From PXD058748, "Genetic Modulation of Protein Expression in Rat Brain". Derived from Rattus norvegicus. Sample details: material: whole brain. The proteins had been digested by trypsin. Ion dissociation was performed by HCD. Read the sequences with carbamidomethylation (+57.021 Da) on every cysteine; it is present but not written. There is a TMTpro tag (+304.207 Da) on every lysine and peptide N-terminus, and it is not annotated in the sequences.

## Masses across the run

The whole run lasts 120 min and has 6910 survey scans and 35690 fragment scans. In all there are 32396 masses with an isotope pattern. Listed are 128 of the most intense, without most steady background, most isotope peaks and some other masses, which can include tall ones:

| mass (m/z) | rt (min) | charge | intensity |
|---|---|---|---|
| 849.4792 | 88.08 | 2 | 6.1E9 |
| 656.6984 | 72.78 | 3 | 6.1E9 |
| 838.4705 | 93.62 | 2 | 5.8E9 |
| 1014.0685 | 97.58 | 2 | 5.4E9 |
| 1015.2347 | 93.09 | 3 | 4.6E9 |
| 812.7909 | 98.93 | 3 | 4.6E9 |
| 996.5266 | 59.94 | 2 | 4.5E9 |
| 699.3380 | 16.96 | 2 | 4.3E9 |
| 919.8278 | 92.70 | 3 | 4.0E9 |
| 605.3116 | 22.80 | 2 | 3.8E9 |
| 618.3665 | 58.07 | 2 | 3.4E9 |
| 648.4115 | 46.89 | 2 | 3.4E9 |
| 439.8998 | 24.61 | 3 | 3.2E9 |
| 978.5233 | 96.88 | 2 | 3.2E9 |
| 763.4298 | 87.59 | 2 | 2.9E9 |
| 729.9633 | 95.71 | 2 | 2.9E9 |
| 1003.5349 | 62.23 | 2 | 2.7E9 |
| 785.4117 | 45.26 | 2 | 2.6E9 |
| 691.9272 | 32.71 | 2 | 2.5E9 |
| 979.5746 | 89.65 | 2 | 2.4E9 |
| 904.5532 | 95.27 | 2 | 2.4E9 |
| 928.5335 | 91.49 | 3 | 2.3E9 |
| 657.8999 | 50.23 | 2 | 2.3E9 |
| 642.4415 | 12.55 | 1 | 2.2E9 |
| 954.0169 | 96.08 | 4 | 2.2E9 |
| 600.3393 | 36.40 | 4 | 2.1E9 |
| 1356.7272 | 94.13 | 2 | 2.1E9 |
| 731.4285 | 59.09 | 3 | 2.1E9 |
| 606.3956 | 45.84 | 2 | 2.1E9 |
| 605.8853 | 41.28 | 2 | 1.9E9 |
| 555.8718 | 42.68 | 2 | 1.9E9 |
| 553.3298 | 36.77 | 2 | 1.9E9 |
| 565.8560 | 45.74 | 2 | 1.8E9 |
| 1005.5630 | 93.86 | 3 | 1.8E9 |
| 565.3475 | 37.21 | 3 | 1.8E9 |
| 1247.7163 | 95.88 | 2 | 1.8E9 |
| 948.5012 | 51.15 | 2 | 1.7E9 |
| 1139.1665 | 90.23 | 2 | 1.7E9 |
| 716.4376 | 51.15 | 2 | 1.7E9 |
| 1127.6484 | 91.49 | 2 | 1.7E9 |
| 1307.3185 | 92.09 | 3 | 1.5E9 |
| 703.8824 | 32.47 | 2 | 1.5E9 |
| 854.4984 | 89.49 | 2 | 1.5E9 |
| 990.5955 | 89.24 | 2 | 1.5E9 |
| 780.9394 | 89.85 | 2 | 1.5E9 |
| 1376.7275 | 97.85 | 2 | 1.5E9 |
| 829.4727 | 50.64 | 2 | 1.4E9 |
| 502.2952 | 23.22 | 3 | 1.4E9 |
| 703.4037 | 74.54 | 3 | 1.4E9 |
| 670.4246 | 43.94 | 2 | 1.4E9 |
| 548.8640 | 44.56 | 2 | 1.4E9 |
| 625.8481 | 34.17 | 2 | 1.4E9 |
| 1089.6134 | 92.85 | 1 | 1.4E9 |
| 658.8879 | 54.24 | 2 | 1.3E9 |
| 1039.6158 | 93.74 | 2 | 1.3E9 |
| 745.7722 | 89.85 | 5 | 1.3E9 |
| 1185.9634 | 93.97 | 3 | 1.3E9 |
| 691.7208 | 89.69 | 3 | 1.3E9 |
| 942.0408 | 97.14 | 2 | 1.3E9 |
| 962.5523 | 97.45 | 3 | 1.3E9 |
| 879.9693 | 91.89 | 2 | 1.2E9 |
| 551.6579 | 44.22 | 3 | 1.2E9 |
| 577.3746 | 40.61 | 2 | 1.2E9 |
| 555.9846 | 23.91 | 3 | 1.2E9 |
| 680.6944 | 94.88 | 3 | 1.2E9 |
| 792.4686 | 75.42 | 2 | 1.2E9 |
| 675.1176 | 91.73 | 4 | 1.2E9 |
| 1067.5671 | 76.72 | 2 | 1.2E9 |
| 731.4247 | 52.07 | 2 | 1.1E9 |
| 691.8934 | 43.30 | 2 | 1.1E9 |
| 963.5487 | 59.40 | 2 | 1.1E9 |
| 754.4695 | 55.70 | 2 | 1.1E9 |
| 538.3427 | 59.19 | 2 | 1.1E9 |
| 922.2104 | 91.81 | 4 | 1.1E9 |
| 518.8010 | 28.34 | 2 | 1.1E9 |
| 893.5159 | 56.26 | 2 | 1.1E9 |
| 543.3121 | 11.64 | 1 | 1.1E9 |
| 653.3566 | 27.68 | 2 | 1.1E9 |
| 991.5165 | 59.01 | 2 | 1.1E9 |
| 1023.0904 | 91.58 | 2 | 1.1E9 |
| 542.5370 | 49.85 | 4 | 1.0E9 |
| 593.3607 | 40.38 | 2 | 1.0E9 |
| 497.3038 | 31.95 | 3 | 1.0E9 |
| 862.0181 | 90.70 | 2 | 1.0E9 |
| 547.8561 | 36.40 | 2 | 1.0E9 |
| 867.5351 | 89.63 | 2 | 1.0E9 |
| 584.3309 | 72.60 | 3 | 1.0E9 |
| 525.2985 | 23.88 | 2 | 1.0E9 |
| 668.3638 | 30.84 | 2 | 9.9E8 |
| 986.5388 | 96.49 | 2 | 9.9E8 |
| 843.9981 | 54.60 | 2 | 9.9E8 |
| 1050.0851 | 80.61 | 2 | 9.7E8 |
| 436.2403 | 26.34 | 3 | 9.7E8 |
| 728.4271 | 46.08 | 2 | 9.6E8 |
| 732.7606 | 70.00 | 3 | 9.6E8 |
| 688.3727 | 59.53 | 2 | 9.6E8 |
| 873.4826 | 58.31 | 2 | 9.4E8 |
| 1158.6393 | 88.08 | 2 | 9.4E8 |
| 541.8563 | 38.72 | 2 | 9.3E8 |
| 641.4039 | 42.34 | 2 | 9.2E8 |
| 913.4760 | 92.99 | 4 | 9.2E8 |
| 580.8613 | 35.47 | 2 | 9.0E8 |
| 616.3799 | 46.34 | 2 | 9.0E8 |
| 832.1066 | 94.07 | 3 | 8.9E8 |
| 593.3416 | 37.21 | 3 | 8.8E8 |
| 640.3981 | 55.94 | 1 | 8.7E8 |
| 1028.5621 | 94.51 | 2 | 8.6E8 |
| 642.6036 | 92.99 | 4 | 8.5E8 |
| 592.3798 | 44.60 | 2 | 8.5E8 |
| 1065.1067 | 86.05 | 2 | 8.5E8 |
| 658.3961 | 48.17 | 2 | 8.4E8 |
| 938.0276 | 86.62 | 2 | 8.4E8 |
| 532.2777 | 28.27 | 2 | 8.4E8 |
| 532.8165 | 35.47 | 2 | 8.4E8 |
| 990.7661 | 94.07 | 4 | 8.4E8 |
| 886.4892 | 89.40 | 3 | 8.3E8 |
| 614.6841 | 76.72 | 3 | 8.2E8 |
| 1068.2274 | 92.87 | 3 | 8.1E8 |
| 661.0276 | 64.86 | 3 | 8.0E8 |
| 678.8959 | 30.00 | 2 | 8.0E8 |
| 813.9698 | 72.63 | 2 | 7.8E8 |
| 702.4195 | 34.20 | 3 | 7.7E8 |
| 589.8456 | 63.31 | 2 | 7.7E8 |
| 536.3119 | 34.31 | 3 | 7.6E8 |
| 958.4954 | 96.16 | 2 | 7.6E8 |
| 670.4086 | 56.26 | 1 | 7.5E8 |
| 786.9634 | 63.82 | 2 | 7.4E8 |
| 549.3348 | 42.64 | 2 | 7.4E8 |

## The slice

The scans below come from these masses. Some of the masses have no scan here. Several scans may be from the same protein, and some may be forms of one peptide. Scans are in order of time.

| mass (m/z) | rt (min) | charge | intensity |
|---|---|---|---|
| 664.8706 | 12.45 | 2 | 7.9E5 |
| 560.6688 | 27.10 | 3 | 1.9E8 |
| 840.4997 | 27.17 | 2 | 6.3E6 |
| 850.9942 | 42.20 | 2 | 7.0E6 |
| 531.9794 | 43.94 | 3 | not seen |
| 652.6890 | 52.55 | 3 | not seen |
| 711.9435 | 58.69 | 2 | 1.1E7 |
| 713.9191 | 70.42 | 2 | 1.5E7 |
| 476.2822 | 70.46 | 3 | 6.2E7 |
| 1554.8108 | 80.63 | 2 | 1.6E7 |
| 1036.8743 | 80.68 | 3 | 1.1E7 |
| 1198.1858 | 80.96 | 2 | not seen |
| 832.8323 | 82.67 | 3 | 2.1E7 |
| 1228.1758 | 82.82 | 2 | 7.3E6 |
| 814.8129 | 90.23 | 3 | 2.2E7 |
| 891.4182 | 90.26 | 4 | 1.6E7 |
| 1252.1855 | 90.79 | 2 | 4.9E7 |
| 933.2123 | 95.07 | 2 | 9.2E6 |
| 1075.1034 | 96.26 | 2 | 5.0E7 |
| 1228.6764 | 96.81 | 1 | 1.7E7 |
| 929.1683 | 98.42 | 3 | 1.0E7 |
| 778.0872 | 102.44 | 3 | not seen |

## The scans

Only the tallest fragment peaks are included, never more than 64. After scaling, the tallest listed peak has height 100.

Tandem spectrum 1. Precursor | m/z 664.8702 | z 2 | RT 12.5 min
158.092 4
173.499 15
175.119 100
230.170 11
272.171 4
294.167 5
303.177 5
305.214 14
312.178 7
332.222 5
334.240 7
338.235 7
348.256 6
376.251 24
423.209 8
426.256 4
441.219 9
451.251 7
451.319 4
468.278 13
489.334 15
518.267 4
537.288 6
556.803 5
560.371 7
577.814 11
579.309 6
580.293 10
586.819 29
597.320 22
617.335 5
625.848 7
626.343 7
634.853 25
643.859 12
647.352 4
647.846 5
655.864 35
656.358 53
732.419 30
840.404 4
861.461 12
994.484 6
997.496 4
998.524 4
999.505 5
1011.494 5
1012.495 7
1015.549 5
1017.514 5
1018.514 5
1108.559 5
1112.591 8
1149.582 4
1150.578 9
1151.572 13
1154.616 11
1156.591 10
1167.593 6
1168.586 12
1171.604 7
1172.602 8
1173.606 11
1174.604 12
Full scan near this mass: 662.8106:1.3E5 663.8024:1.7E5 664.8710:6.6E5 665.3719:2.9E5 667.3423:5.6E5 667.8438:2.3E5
Interpreted peaks: 175.119 [y1 +R], 468.278 [y3 +HR], 597.320 [y4 +E], 840.404 [y7 +AGD], 376.251 [b1 +A], 489.334 [b2 +I], 560.371 [b3 +A], 732.419 [b5 +GD], 861.461 [b6 +E], 998.524 [b7 +H], 1154.616 [b8 +R], 577.814 [b8^2+], 158.092 [y1-17], 451.251 [y3-17], 579.309 [y4-18], 580.293 [y4-17], 348.256 [a1], 655.864 [precursor-18^2+], 656.358 [precursor-17^2+], 294.167 [internal HR], 423.209 [internal EHR], 305.214 [intact tag]
Top hit: AIAGDEHRR, 0.99
Source protein: Serine/threonine-protein phosphatase 5 (Ppp5c, P53042)

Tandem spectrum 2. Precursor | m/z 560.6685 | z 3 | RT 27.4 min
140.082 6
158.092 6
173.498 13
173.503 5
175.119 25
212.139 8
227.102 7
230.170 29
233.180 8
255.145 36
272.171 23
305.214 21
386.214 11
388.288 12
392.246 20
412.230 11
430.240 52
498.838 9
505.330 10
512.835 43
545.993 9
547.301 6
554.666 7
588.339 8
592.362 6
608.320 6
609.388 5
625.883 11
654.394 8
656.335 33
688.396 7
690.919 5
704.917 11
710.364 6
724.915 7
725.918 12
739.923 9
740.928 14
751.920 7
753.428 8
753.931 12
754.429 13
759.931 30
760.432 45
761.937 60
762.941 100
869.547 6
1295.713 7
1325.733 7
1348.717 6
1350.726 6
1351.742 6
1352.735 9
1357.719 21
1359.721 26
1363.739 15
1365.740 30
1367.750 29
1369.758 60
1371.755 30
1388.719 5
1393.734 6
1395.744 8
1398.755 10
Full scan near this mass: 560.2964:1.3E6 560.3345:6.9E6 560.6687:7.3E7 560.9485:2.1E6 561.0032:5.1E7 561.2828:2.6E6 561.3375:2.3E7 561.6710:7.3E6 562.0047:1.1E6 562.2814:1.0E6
Interpreted peaks: 175.119 [y1 +R], 272.171 [y2 +P], 430.240 [y4 +GT], 656.335 [y6 +PE], 588.339 [y8^2+ +SK], 392.246 [b1 +S], 505.330 [b2 +I], 592.362 [b3 +S], 512.835 [b4^2+ +K], 625.883 [b6^2+ +PE], 654.394 [b7^2+ +G], 704.917 [b8^2+ +T], 158.092 [y1-17], 255.145 [y2-17], 412.230 [y4-18], 554.666 [precursor-18^3+], 305.214 [intact tag]
Top hit: SISKPEGTPR, 0.99
Source protein: Ig gamma-2A chain C region (Igg-2a, P20760)

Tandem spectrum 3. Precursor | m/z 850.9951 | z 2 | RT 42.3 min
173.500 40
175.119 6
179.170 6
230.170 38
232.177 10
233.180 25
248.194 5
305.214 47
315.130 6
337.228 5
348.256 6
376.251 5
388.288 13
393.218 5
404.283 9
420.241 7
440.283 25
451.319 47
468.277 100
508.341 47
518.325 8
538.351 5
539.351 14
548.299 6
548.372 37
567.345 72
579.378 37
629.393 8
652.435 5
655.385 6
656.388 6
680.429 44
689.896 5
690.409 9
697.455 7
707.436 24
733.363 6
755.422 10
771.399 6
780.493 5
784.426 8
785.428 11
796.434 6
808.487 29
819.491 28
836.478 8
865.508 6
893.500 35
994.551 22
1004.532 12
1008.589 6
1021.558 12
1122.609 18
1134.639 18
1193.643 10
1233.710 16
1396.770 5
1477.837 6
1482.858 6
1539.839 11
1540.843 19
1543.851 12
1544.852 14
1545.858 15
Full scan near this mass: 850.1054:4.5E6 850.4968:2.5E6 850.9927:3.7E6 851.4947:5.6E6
Interpreted peaks: 451.319 [y1 +K], 508.341 [y2 +G], 579.378 [y3 +A], 707.436 [y4 +Q], 836.478 [y5 +E], 893.500 [y6 +G], 1021.558 [y7 +Q], 1134.639 [y8 +L], 1233.710 [y9 +V], 468.277 [b1 +Y], 567.345 [b2 +V], 680.429 [b3 +L], 808.487 [b4 +Q], 865.508 [b5 +G], 994.551 [b6 +E], 1122.609 [b7 +Q], 1193.643 [b8 +A], 690.409 [y4-17], 1004.532 [y7-17], 440.283 [a1], 539.351 [a2], 652.435 [a3], 780.493 [a4], 315.130 [internal QGE], 305.214 [intact tag]
Top hit: YVLQGEQAGK, 0.99
Source protein: Cadherin-5 (Cdh5, F1M7E5)

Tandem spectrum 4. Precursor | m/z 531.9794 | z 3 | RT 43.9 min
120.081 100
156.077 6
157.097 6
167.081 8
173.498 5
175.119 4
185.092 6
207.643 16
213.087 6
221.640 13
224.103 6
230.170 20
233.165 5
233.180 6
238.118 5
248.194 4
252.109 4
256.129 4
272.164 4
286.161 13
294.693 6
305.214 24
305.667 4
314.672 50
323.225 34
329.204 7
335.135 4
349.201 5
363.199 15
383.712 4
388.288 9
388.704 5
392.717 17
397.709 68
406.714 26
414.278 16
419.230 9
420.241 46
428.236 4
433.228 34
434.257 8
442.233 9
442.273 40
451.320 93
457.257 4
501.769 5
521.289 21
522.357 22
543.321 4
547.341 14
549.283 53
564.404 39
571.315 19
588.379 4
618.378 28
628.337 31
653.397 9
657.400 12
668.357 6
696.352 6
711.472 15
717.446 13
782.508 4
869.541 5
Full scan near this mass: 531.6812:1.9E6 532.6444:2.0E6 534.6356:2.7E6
Interpreted peaks: 451.320 [y1 +K], 564.404 [y2 +L], 711.472 [y3 +F], 782.508 [y4 +A], 869.541 [y5 +S], 442.273 [b1 +H], 221.640 [b1^2+], 571.315 [b2 +E], 286.161 [b2^2+], 628.337 [b3 +G], 314.672 [b3^2+], 363.199 [b4^2+ +P], 406.714 [b5^2+ +S], 442.233 [b6^2+ +A], 305.667 [b3-18^2+], 397.709 [b5-18^2+], 433.228 [b6-18^2+], 414.278 [a1], 543.321 [a2], 157.097 [internal PS-28], 167.081 [internal PS-18], 185.092 [internal PS], 238.118 [internal PSA-18], 256.129 [internal PSA], 419.230 [internal SAFL], 120.081 [F immonium], 305.214 [intact tag]
Top hit: HEGPSAFLK, 0.99
Source protein: Mitochondrial glutamate carrier 1 (Slc25a22, A0A0G2K5L2)

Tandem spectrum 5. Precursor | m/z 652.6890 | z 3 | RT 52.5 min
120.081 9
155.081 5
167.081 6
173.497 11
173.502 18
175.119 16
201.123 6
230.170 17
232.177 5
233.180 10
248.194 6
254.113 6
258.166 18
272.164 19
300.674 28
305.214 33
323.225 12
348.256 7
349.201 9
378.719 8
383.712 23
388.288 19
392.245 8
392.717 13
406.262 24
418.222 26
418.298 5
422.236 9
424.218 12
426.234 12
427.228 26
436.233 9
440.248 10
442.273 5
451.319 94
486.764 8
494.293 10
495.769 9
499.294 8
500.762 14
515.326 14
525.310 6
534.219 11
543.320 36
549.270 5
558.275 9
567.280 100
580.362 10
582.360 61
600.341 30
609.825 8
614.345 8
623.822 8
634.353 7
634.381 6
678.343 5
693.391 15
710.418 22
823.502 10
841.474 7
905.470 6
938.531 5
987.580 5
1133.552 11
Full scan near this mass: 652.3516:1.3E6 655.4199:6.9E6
Interpreted peaks: 451.319 [y1 +K], 582.360 [y2 +M], 710.418 [y3 +Q], 823.502 [y4 +L], 938.531 [y5 +D], 406.262 [b1 +T], 543.320 [b2 +H], 272.164 [b2^2+], 600.341 [b3 +G], 300.674 [b3^2+], 349.201 [b4^2+ +P], 392.717 [b5^2+ +S], 436.233 [b6^2+ +S], 1133.552 [b8 +FD], 567.280 [b8^2+], 623.822 [b9^2+ +L], 693.391 [y3-17], 525.310 [b2-18], 383.712 [b5-18^2+], 427.228 [b6-18^2+], 500.762 [b7-18^2+], 558.275 [b8-18^2+], 515.326 [a2], 155.081 [internal GP], 534.219 [internal PSSFD], 120.081 [F immonium], 305.214 [intact tag]
Top hit: THGPSSFDLQMK, 0.99
Source protein: Zinc finger CCCH-type containing 7B (Zc3h7b, A0ABK0L6W0)

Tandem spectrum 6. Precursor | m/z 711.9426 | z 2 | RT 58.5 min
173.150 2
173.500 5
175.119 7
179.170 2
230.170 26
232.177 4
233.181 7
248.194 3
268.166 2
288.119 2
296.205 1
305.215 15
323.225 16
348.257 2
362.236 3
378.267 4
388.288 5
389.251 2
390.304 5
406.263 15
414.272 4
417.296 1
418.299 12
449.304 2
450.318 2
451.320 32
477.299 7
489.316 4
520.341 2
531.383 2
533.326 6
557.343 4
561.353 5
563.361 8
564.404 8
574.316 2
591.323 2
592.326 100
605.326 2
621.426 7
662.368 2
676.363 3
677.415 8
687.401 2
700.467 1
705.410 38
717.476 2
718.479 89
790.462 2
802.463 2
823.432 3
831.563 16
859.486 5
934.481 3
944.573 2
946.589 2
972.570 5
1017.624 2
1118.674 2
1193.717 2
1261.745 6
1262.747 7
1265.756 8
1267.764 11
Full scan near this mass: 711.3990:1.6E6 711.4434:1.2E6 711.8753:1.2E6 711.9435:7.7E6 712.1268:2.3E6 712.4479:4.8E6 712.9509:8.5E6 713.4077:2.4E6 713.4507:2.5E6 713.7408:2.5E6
Interpreted peaks: 451.320 [y1 +K], 564.404 [y2 +L], 621.426 [y3 +G], 718.479 [y4 +P], 831.563 [y5 +I], 946.589 [y6 +D], 1017.624 [y7 +A], 406.263 [b1 +T], 477.299 [b2 +A], 592.326 [b3 +D], 705.410 [b4 +I], 802.463 [b5 +P], 859.486 [b6 +G], 972.570 [b7 +L], 700.467 [y4-18], 574.316 [b3-18], 687.401 [b4-18], 378.267 [a1], 449.304 [a2], 677.415 [a4], 944.573 [a7], 268.166 [internal IPG], 305.215 [intact tag]
Top hit: TADIPGLK, 0.99
Source protein: Tenascin (Tnc, A0A8I6ARC1)

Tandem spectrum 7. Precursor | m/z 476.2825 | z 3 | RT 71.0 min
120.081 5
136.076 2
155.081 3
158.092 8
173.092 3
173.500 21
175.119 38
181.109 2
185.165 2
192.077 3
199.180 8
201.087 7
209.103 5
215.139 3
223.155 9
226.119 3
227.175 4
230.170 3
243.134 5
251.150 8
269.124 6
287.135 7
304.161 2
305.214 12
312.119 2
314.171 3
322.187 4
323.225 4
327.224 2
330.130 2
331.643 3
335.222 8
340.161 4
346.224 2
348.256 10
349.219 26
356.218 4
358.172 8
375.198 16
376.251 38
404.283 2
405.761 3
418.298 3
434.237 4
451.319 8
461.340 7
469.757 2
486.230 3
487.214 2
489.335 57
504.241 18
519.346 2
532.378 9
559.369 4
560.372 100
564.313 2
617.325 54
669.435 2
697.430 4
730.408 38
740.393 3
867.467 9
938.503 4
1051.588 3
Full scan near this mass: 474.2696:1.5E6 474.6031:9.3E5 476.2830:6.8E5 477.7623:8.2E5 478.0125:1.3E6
Interpreted peaks: 175.119 [y1 +R], 304.161 [y2 +E], 375.198 [y3 +A], 504.241 [y4 +E], 617.325 [y5 +L], 730.408 [y6 +L], 867.467 [y7 +H], 434.237 [y7^2+], 938.503 [y8 +A], 469.757 [y8^2+], 1051.588 [y9 +L], 376.251 [b1 +A], 489.335 [b2 +L], 560.372 [b3 +A], 697.430 [b4 +H], 349.219 [b4^2+], 405.761 [b5^2+ +L], 158.092 [y1-17], 287.135 [y2-17], 358.172 [y3-17], 486.230 [y4-18], 487.214 [y4-17], 348.256 [a1], 461.340 [a2], 532.378 [a3], 669.435 [a4], 173.092 [internal EA-28], 181.109 [internal AH-28], 199.180 [internal LL-28], 201.087 [internal EA], 209.103 [internal AH], 215.139 [internal LE-28], 223.155 [internal HL-28], 227.175 [internal LL], 243.134 [internal LE], 251.150 [internal HL], 312.119 [internal EAE-18], 314.171 [internal LEA], 322.187 [internal LAH], 330.130 [internal EAE], 356.218 [internal LLE], 305.214 [intact tag]
Top hit: ALAHLLEAER, 0.99
Source protein: ProSAAS (Pcsk1n, Q9QXU9)

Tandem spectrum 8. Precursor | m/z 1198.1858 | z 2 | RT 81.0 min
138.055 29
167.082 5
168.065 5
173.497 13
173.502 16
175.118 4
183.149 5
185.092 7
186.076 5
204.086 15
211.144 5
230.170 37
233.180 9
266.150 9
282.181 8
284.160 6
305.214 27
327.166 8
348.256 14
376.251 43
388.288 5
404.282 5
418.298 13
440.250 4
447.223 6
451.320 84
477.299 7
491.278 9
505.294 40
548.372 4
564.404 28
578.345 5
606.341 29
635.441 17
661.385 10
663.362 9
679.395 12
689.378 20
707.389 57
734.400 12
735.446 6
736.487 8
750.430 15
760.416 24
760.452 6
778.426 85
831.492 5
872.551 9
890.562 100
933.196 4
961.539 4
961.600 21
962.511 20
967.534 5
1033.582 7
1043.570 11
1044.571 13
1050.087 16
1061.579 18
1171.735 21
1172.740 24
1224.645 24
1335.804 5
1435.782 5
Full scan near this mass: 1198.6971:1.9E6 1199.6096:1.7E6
Interpreted peaks: 451.320 [y1 +K], 564.404 [y2 +L], 635.441 [y3 +A], 736.487 [y4 +T], 890.562 [y6 +PG], 961.600 [y7 +A], 1171.735 [y9 +PL], 376.251 [b1 +A], 505.294 [b2 +E], 606.341 [b3 +T], 707.389 [b4 +T], 778.426 [b5 +A], 962.511 [b7 +PS], 1061.579 [b8 +V], 1224.645 [b9 +Y], 872.551 [y6-18], 689.378 [b4-18], 760.416 [b5-18], 1043.570 [b8-18], 348.256 [a1], 477.299 [a2], 578.345 [a3], 679.395 [a4], 750.430 [a5], 1033.582 [a8], 167.082 [internal PS-18], 183.149 [internal PL-28], 185.092 [internal PS], 211.144 [internal PL], 266.150 [internal PSV-18], 282.181 [internal PLA], 284.160 [internal PSV], 327.166 [internal APGT], 440.250 [internal PGTAL], 447.223 [internal PSVY], 305.214 [intact tag], 1044.571 [b8-18 iso1], 1172.740 [y9 iso1]
Top hit: AETTAPSVYPLAPGTALK, 0.99
Source protein: Ig gamma-2A chain C region (Igg-2a, P20760) (or a close relative)

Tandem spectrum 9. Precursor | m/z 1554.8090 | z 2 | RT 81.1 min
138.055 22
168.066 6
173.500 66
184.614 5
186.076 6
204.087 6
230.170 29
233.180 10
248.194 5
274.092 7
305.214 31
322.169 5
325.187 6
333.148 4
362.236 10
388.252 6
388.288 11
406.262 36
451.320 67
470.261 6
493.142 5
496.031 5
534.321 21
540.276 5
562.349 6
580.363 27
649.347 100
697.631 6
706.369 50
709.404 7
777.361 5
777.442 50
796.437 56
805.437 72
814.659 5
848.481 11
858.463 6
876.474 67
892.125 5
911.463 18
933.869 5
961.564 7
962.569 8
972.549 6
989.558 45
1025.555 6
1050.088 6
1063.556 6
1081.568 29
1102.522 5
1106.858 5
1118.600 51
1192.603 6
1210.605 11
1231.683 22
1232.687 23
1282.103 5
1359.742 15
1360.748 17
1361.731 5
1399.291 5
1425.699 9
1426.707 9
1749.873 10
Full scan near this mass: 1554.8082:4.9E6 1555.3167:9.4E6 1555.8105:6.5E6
Interpreted peaks: 451.320 [y1 +K], 580.363 [y2 +E], 709.404 [y3 +E], 796.437 [y4 +S], 911.463 [y5 +D], 1081.568 [y7 +GL], 1210.605 [y8 +E], 1425.699 [y10 +SQ], 1749.873 [y13 +PLN], 406.262 [b1 +T], 534.321 [b2 +Q], 649.347 [b3 +D], 706.369 [b4 +G], 805.437 [b5 +V], 876.474 [b6 +A], 989.558 [b7 +L], 1118.600 [b8 +E], 1231.683 [b9 +I], 1359.742 [b10 +Q], 562.349 [y2-18], 1063.556 [y7-18], 1192.603 [y8-18], 858.463 [b6-18], 777.442 [a5], 848.481 [a6], 961.564 [a7], 325.187 [internal PLN], 540.276 [internal PLNSQ], 305.214 [intact tag], 962.569 [a7 iso1], 1232.687 [b9 iso1], 1360.748 [b10 iso1], 1426.707 [y10 iso1]
Top hit: TQDGVALEIQPLNSQEGLDSEEK, 0.99
Source protein: Plasma membrane calcium-transporting ATPase 4 (Atp2b4, Q64542)

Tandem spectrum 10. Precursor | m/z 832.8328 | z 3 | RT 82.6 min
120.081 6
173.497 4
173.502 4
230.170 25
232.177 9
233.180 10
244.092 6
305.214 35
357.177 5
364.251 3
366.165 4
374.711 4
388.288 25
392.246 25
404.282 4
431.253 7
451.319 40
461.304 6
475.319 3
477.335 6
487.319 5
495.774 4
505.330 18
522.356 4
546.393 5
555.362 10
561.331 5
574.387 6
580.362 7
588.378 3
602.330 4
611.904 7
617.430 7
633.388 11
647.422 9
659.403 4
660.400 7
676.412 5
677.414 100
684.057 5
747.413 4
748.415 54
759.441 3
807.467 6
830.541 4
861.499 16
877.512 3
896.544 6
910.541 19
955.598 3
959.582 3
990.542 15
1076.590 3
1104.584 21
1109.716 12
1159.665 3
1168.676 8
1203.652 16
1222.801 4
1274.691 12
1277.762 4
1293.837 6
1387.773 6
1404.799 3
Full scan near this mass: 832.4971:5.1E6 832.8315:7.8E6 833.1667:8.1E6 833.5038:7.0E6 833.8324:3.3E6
Interpreted peaks: 451.319 [y1 +K], 580.362 [y2 +E], 677.414 [y3 +P], 1109.716 [y4 +K], 555.362 [y4^2+], 1222.801 [y5 +L], 611.904 [y5^2+], 1293.837 [y6 +A], 647.422 [y6^2+], 392.246 [b1 +S], 505.330 [b2 +I], 633.388 [b3 +Q], 748.415 [b4 +D], 861.499 [b5 +I], 990.542 [b6 +E], 1104.584 [b7 +N], 1203.652 [b8 +V], 1274.691 [b9 +A], 1387.773 [b10 +L], 910.541 [b11^2+ +K], 659.403 [y3-18], 487.319 [b2-18], 364.251 [a1], 477.335 [a2], 1076.590 [a7], 244.092 [internal QD], 357.177 [internal IQD], 546.393 [internal LK], 617.430 [internal ALK], 305.214 [intact tag]
Top hit: SIQDIENVALKPEK, 0.99
Source protein: Calcitonin gene-related peptide type 1 receptor (Calcrl, Q63118)

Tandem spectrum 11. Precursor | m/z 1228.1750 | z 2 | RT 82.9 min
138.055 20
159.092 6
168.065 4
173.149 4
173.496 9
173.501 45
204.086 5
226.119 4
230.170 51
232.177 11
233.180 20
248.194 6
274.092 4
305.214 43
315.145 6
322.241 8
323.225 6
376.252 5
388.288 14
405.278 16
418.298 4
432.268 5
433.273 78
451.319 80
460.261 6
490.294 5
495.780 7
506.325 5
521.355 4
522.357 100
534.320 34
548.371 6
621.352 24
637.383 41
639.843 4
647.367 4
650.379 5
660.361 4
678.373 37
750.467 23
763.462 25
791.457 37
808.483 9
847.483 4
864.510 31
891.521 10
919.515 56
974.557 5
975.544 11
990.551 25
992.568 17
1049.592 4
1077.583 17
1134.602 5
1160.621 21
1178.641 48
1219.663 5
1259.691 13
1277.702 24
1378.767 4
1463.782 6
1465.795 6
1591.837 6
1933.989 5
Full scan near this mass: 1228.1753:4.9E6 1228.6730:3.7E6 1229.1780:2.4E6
Interpreted peaks: 451.319 [y1 +K], 522.357 [y2 +A], 637.383 [y3 +D], 750.467 [y4 +L], 864.510 [y5 +N], 992.568 [y6 +Q], 1378.767 [y9 +TVW], 1465.795 [y10 +S], 433.273 [b1 +Q], 534.320 [b2 +T], 621.352 [b3 +S], 678.373 [b4 +G], 791.457 [b5 +L], 919.515 [b6 +Q], 990.551 [b7 +A], 1077.583 [b8 +S], 1178.641 [b9 +T], 1277.702 [b10 +V], 1463.782 [b11 +W], 1591.837 [b12 +Q], 1933.989 [b15 +NLD], 847.483 [y5-17], 974.557 [y6-18], 975.544 [y6-17], 660.361 [b4-18], 1160.621 [b9-18], 1259.691 [b10-18], 405.278 [a1], 506.325 [a2], 650.379 [a4], 763.462 [a5], 891.521 [a6], 1049.592 [a8], 1219.663 [precursor-17^2+], 315.145 [internal WQ], 159.092 [W immonium], 305.214 [intact tag]
Top hit: QTSGLQASTVWQNLDAK, 0.99
Source protein: Roundabout guidance receptor 2 (Robo2, A0ABK0LCL0)

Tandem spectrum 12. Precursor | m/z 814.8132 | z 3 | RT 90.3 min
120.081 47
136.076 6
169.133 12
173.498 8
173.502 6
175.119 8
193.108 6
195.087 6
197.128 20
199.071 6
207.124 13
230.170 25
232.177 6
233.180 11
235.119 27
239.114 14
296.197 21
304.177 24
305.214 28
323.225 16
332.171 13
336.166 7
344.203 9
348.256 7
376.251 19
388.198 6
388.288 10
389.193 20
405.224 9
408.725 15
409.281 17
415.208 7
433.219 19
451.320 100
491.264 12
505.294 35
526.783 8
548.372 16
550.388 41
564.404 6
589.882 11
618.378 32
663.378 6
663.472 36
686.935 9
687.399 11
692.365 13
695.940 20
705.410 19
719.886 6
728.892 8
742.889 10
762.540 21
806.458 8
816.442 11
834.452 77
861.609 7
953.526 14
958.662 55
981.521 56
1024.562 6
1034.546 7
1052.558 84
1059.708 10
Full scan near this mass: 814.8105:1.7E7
Interpreted peaks: 451.320 [y1 +K], 550.388 [y2 +V], 663.472 [y3 +L], 762.540 [y4 +V], 861.609 [y5 +V], 958.662 [y6 +P], 1059.708 [y7 +T], 695.940 [y10^2+ +PPH], 376.251 [b1 +A], 505.294 [b2 +E], 618.378 [b3 +I], 705.410 [b4 +S], 834.452 [b5 +E], 981.521 [b6 +F], 1052.558 [b7 +A], 692.365 [b10^2+ +PPH], 742.889 [b11^2+ +T], 589.882 [y8-18^2+], 686.935 [y10-18^2+], 687.399 [b4-18], 816.442 [b5-18], 1034.546 [b7-18], 348.256 [a1], 806.458 [a5], 953.526 [a6], 1024.562 [a7], 169.133 [internal PV-28], 197.128 [internal PV], 207.124 [internal PH-28], 235.119 [internal PH], 239.114 [internal HT], 296.197 [internal PVV], 332.171 [internal PPH], 336.166 [internal PHT], 409.281 [internal PVVL], 433.219 [internal PPHT], 120.081 [F immonium], 305.214 [intact tag]
Top hit: AEISEFAPPHTPVVLVK, 0.99
Source protein: FAT atypical cadherin 1 (Fat1, A0A8I6AQL3)

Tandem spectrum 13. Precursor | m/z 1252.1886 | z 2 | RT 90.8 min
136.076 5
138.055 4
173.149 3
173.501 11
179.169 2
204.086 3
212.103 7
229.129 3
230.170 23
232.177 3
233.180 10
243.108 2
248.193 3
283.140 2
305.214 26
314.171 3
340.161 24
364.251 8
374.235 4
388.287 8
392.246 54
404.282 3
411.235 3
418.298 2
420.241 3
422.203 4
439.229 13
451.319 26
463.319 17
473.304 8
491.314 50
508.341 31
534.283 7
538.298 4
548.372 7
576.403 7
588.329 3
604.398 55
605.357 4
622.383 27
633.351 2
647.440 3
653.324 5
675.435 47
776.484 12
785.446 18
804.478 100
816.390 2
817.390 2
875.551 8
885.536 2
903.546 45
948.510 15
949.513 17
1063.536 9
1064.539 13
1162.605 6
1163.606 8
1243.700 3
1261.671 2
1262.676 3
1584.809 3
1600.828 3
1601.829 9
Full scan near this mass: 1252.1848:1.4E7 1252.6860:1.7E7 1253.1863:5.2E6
Interpreted peaks: 451.319 [y1 +K], 508.341 [y2 +G], 622.383 [y3 +N], 785.446 [y4 +Y], 948.510 [y5 +Y], 1063.536 [y6 +D], 1162.605 [y7 +V], 1261.671 [y8 +V], 1600.828 [y11 +PNQ], 392.246 [b1 +S], 491.314 [b2 +V], 604.398 [b3 +L], 675.435 [b4 +A], 804.478 [b5 +E], 903.546 [b6 +V], 605.357 [y3-17], 473.304 [b2-18], 885.536 [b6-18], 364.251 [a1], 463.319 [a2], 576.403 [a3], 647.440 [a4], 776.484 [a5], 875.551 [a6], 212.103 [internal PN], 243.108 [internal NQ], 314.171 [internal LAE], 340.161 [internal PNQ], 439.229 [internal VPNQ], 538.298 [internal PNQVV], 653.324 [internal PNQVVD], 136.076 [Y immonium], 305.214 [intact tag], 949.513 [y5 iso1], 1163.606 [y7 iso1], 1262.676 [y8 iso1]
Top hit: SVLAEVPNQVVDYYNGK, 0.99
Source protein: Copine 4 (Cpne4, A0ABK0LVU1)

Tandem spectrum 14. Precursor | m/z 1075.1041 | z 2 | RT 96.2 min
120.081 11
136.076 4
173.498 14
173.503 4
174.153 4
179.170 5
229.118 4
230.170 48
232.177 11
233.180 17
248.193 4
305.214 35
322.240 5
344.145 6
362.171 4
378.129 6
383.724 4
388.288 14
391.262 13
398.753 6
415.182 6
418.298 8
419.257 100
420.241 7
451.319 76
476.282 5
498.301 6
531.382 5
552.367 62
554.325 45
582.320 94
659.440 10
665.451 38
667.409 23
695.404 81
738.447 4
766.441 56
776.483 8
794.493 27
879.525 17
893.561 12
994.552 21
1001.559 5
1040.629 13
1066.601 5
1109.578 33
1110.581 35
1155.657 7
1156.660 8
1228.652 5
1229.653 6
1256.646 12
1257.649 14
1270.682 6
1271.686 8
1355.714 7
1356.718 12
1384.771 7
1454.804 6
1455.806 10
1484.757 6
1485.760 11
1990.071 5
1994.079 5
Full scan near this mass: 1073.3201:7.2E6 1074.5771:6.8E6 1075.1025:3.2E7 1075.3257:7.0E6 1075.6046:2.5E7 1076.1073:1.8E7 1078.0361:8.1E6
Interpreted peaks: 451.319 [y1 +K], 552.367 [y2 +T], 665.451 [y3 +L], 794.493 [y4 +E], 893.561 [y5 +V], 1040.629 [y6 +F], 1155.657 [y7 +D], 1270.682 [y8 +D], 1454.804 [y10 +AL], 419.257 [b1 +N], 582.320 [b2 +Y], 695.404 [b3 +I], 766.441 [b4 +A], 879.525 [b5 +L], 994.552 [b6 +D], 1109.578 [b7 +D], 1256.646 [b8 +F], 1355.714 [b9 +V], 1484.757 [b10 +E], 776.483 [y4-18], 391.262 [a1], 554.325 [a2], 667.409 [a3], 738.447 [a4], 1228.652 [a8], 229.118 [internal LD], 344.145 [internal LDD], 362.171 [internal DFV], 378.129 [internal DDF], 415.182 [internal ALDD], 120.081 [F immonium], 136.076 [Y immonium], 305.214 [intact tag], 1110.581 [b7 iso1], 1156.660 [y7 iso1], 1229.653 [a8 iso1], 1257.649 [b8 iso1], 1271.686 [y8 iso1], 1455.806 [y10 iso1], 1485.760 [b10 iso1]
Top hit: NYIALDDFVELTK, 0.99
Source protein: Wolframin ER transmembrane glycoprotein (Wfs1, E9PT53)

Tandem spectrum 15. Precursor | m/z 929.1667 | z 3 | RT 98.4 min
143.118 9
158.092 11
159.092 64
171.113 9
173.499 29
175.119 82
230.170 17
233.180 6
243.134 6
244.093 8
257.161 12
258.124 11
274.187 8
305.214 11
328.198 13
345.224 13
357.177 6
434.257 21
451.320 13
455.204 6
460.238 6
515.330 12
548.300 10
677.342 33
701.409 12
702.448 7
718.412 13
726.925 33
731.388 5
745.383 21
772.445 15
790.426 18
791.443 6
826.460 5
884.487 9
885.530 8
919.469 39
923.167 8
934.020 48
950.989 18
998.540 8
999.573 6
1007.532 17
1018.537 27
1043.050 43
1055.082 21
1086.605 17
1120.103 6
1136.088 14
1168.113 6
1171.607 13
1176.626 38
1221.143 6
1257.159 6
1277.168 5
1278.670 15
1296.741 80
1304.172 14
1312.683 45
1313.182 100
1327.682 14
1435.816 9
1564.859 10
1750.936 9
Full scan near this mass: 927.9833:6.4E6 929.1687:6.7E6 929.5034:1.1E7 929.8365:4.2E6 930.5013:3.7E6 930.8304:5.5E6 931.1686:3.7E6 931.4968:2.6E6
Interpreted peaks: 175.119 [y1 +R], 274.187 [y2 +V], 345.224 [y3 +A], 515.330 [y5 +AV], 701.409 [y6 +W], 772.445 [y7 +A], 885.530 [y8 +L], 999.573 [y9 +N], 1086.605 [y10 +S], 1296.741 [y12 +PL], 726.925 [y13^2+ +R], 791.443 [y14^2+ +E], 884.487 [y15^2+ +W], 934.020 [y16^2+ +V], 998.540 [y17^2+ +E], 1055.082 [y18^2+ +I], 1176.626 [y20^2+ +NE], 434.257 [b1 +E], 548.300 [b2 +N], 677.342 [b3 +E], 790.426 [b4 +I], 919.469 [b5 +E], 1018.537 [b6 +V], 745.383 [b9^2+ +WER], 950.989 [b13^2+], 1007.532 [b14^2+ +L], 1043.050 [b15^2+ +A], 1136.088 [b16^2+ +W], 1171.607 [b17^2+ +A], 1221.143 [b18^2+ +V], 158.092 [y1-17], 257.161 [y2-17], 328.198 [y3-17], 1435.816 [y13-17], 718.412 [y13-17^2+], 1564.859 [y14-17], 1750.936 [y15-17], 1168.113 [y20-17^2+], 923.167 [precursor-18^3+], 143.118 [internal AV-28], 171.113 [internal AV], 243.134 [internal EI], 244.093 [internal NE], 258.124 [internal AW], 357.177 [internal NEI], 159.092 [W immonium], 305.214 [intact tag]
Top hit: ENEIEVWERPLSNLAWAVAVR, 0.99
Source protein: Alpha-galactosidase (Gla, A0ABK0LNX9)

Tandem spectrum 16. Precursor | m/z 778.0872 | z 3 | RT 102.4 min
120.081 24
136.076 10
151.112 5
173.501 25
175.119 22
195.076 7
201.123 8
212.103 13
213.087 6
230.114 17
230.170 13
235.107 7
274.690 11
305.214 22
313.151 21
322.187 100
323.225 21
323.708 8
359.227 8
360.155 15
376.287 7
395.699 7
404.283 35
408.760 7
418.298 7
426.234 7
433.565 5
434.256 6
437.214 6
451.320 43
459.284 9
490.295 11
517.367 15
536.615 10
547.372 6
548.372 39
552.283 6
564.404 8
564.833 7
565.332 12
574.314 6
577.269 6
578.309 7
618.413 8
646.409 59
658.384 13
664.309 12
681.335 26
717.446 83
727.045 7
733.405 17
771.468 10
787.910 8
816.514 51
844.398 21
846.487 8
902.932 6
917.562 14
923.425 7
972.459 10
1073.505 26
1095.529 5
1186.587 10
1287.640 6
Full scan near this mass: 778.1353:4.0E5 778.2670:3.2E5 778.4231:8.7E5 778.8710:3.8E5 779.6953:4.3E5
Interpreted peaks: 175.119 [y1 +R], 322.187 [y2 +F], 437.214 [y3 +D], 681.335 [y5 +PF], 844.398 [y6 +Y], 972.459 [y7 +Q], 1073.505 [y8 +T], 1186.587 [y9 +L], 1287.640 [y10 +T], 404.283 [b1 +V], 517.367 [b2 +L], 646.409 [b3 +E], 717.446 [b4 +A], 816.514 [b5 +V], 917.562 [b6 +T], 664.309 [y5-17], 376.287 [a1], 618.413 [a3], 201.123 [internal VT], 212.103 [internal TQ-18], 230.114 [internal TQ], 360.155 [internal PFD], 120.081 [F immonium], 136.076 [Y immonium], 305.214 [intact tag]
Top hit: VLEAVTQTLTQYPFDFR, 0.99
Source protein: Ectonucleoside triphosphate diphosphohydrolase 2 (Entpd2, O35795)

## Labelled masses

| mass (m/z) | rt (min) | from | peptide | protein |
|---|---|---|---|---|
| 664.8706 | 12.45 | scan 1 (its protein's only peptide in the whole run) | AIAGDEHRR | Ppp5c (rests on one peptide) |
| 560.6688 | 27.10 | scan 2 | SISKPEGTPR | Igg-2a |
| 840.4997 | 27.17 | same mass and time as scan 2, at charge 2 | SISKPEGTPR | Igg-2a |
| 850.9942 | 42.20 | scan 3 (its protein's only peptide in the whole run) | YVLQGEQAGK | Cdh5 (rests on one peptide) |
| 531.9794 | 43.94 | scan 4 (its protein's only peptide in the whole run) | HEGPSAFLK | Slc25a22 (rests on one peptide) |
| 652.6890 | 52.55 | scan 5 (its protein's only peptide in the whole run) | THGPSSFDLQMK | Zc3h7b (rests on one peptide) |
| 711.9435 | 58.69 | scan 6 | TADIPGLK | Tnc |
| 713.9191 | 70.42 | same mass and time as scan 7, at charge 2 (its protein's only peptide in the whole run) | ALAHLLEAER | Pcsk1n (rests on one peptide) |
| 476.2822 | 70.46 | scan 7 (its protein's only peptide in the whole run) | ALAHLLEAER | Pcsk1n (rests on one peptide) |
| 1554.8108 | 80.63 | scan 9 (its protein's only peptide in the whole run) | TQDGVALEIQPLNSQEGLDSEEK | Atp2b4 (rests on one peptide) |
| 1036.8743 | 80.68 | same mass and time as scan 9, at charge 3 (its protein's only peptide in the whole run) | TQDGVALEIQPLNSQEGLDSEEK | Atp2b4 (rests on one peptide) |
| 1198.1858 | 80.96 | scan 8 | AETTAPSVYPLAPGTALK | Igg-2a (or a close relative) |
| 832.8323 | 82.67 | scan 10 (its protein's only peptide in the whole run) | SIQDIENVALKPEK | Calcrl (rests on one peptide) |
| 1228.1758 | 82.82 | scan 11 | QTSGLQASTVWQNLDAK | Robo2 |
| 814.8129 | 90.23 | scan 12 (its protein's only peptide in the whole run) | AEISEFAPPHTPVVLVK | Fat1 (rests on one peptide) |
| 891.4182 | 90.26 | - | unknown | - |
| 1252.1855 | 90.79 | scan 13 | SVLAEVPNQVVDYYNGK | Cpne4 |
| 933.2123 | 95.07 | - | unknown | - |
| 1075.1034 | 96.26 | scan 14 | NYIALDDFVELTK | Wfs1 |
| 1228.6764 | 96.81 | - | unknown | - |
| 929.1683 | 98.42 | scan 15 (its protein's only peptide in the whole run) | ENEIEVWERPLSNLAWAVAVR | Gla (rests on one peptide) |
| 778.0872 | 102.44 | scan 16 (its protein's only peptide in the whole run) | VLEAVTQTLTQYPFDFR | Entpd2 (rests on one peptide) |

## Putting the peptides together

- Scans 2 and 8: 2 peptides of Ig gamma-2A chain C region (Igg-2a, P20760). These scans cover residues 1-18 and 210-219 of its 322 residues. 1 of the peptides could also come from a close relative.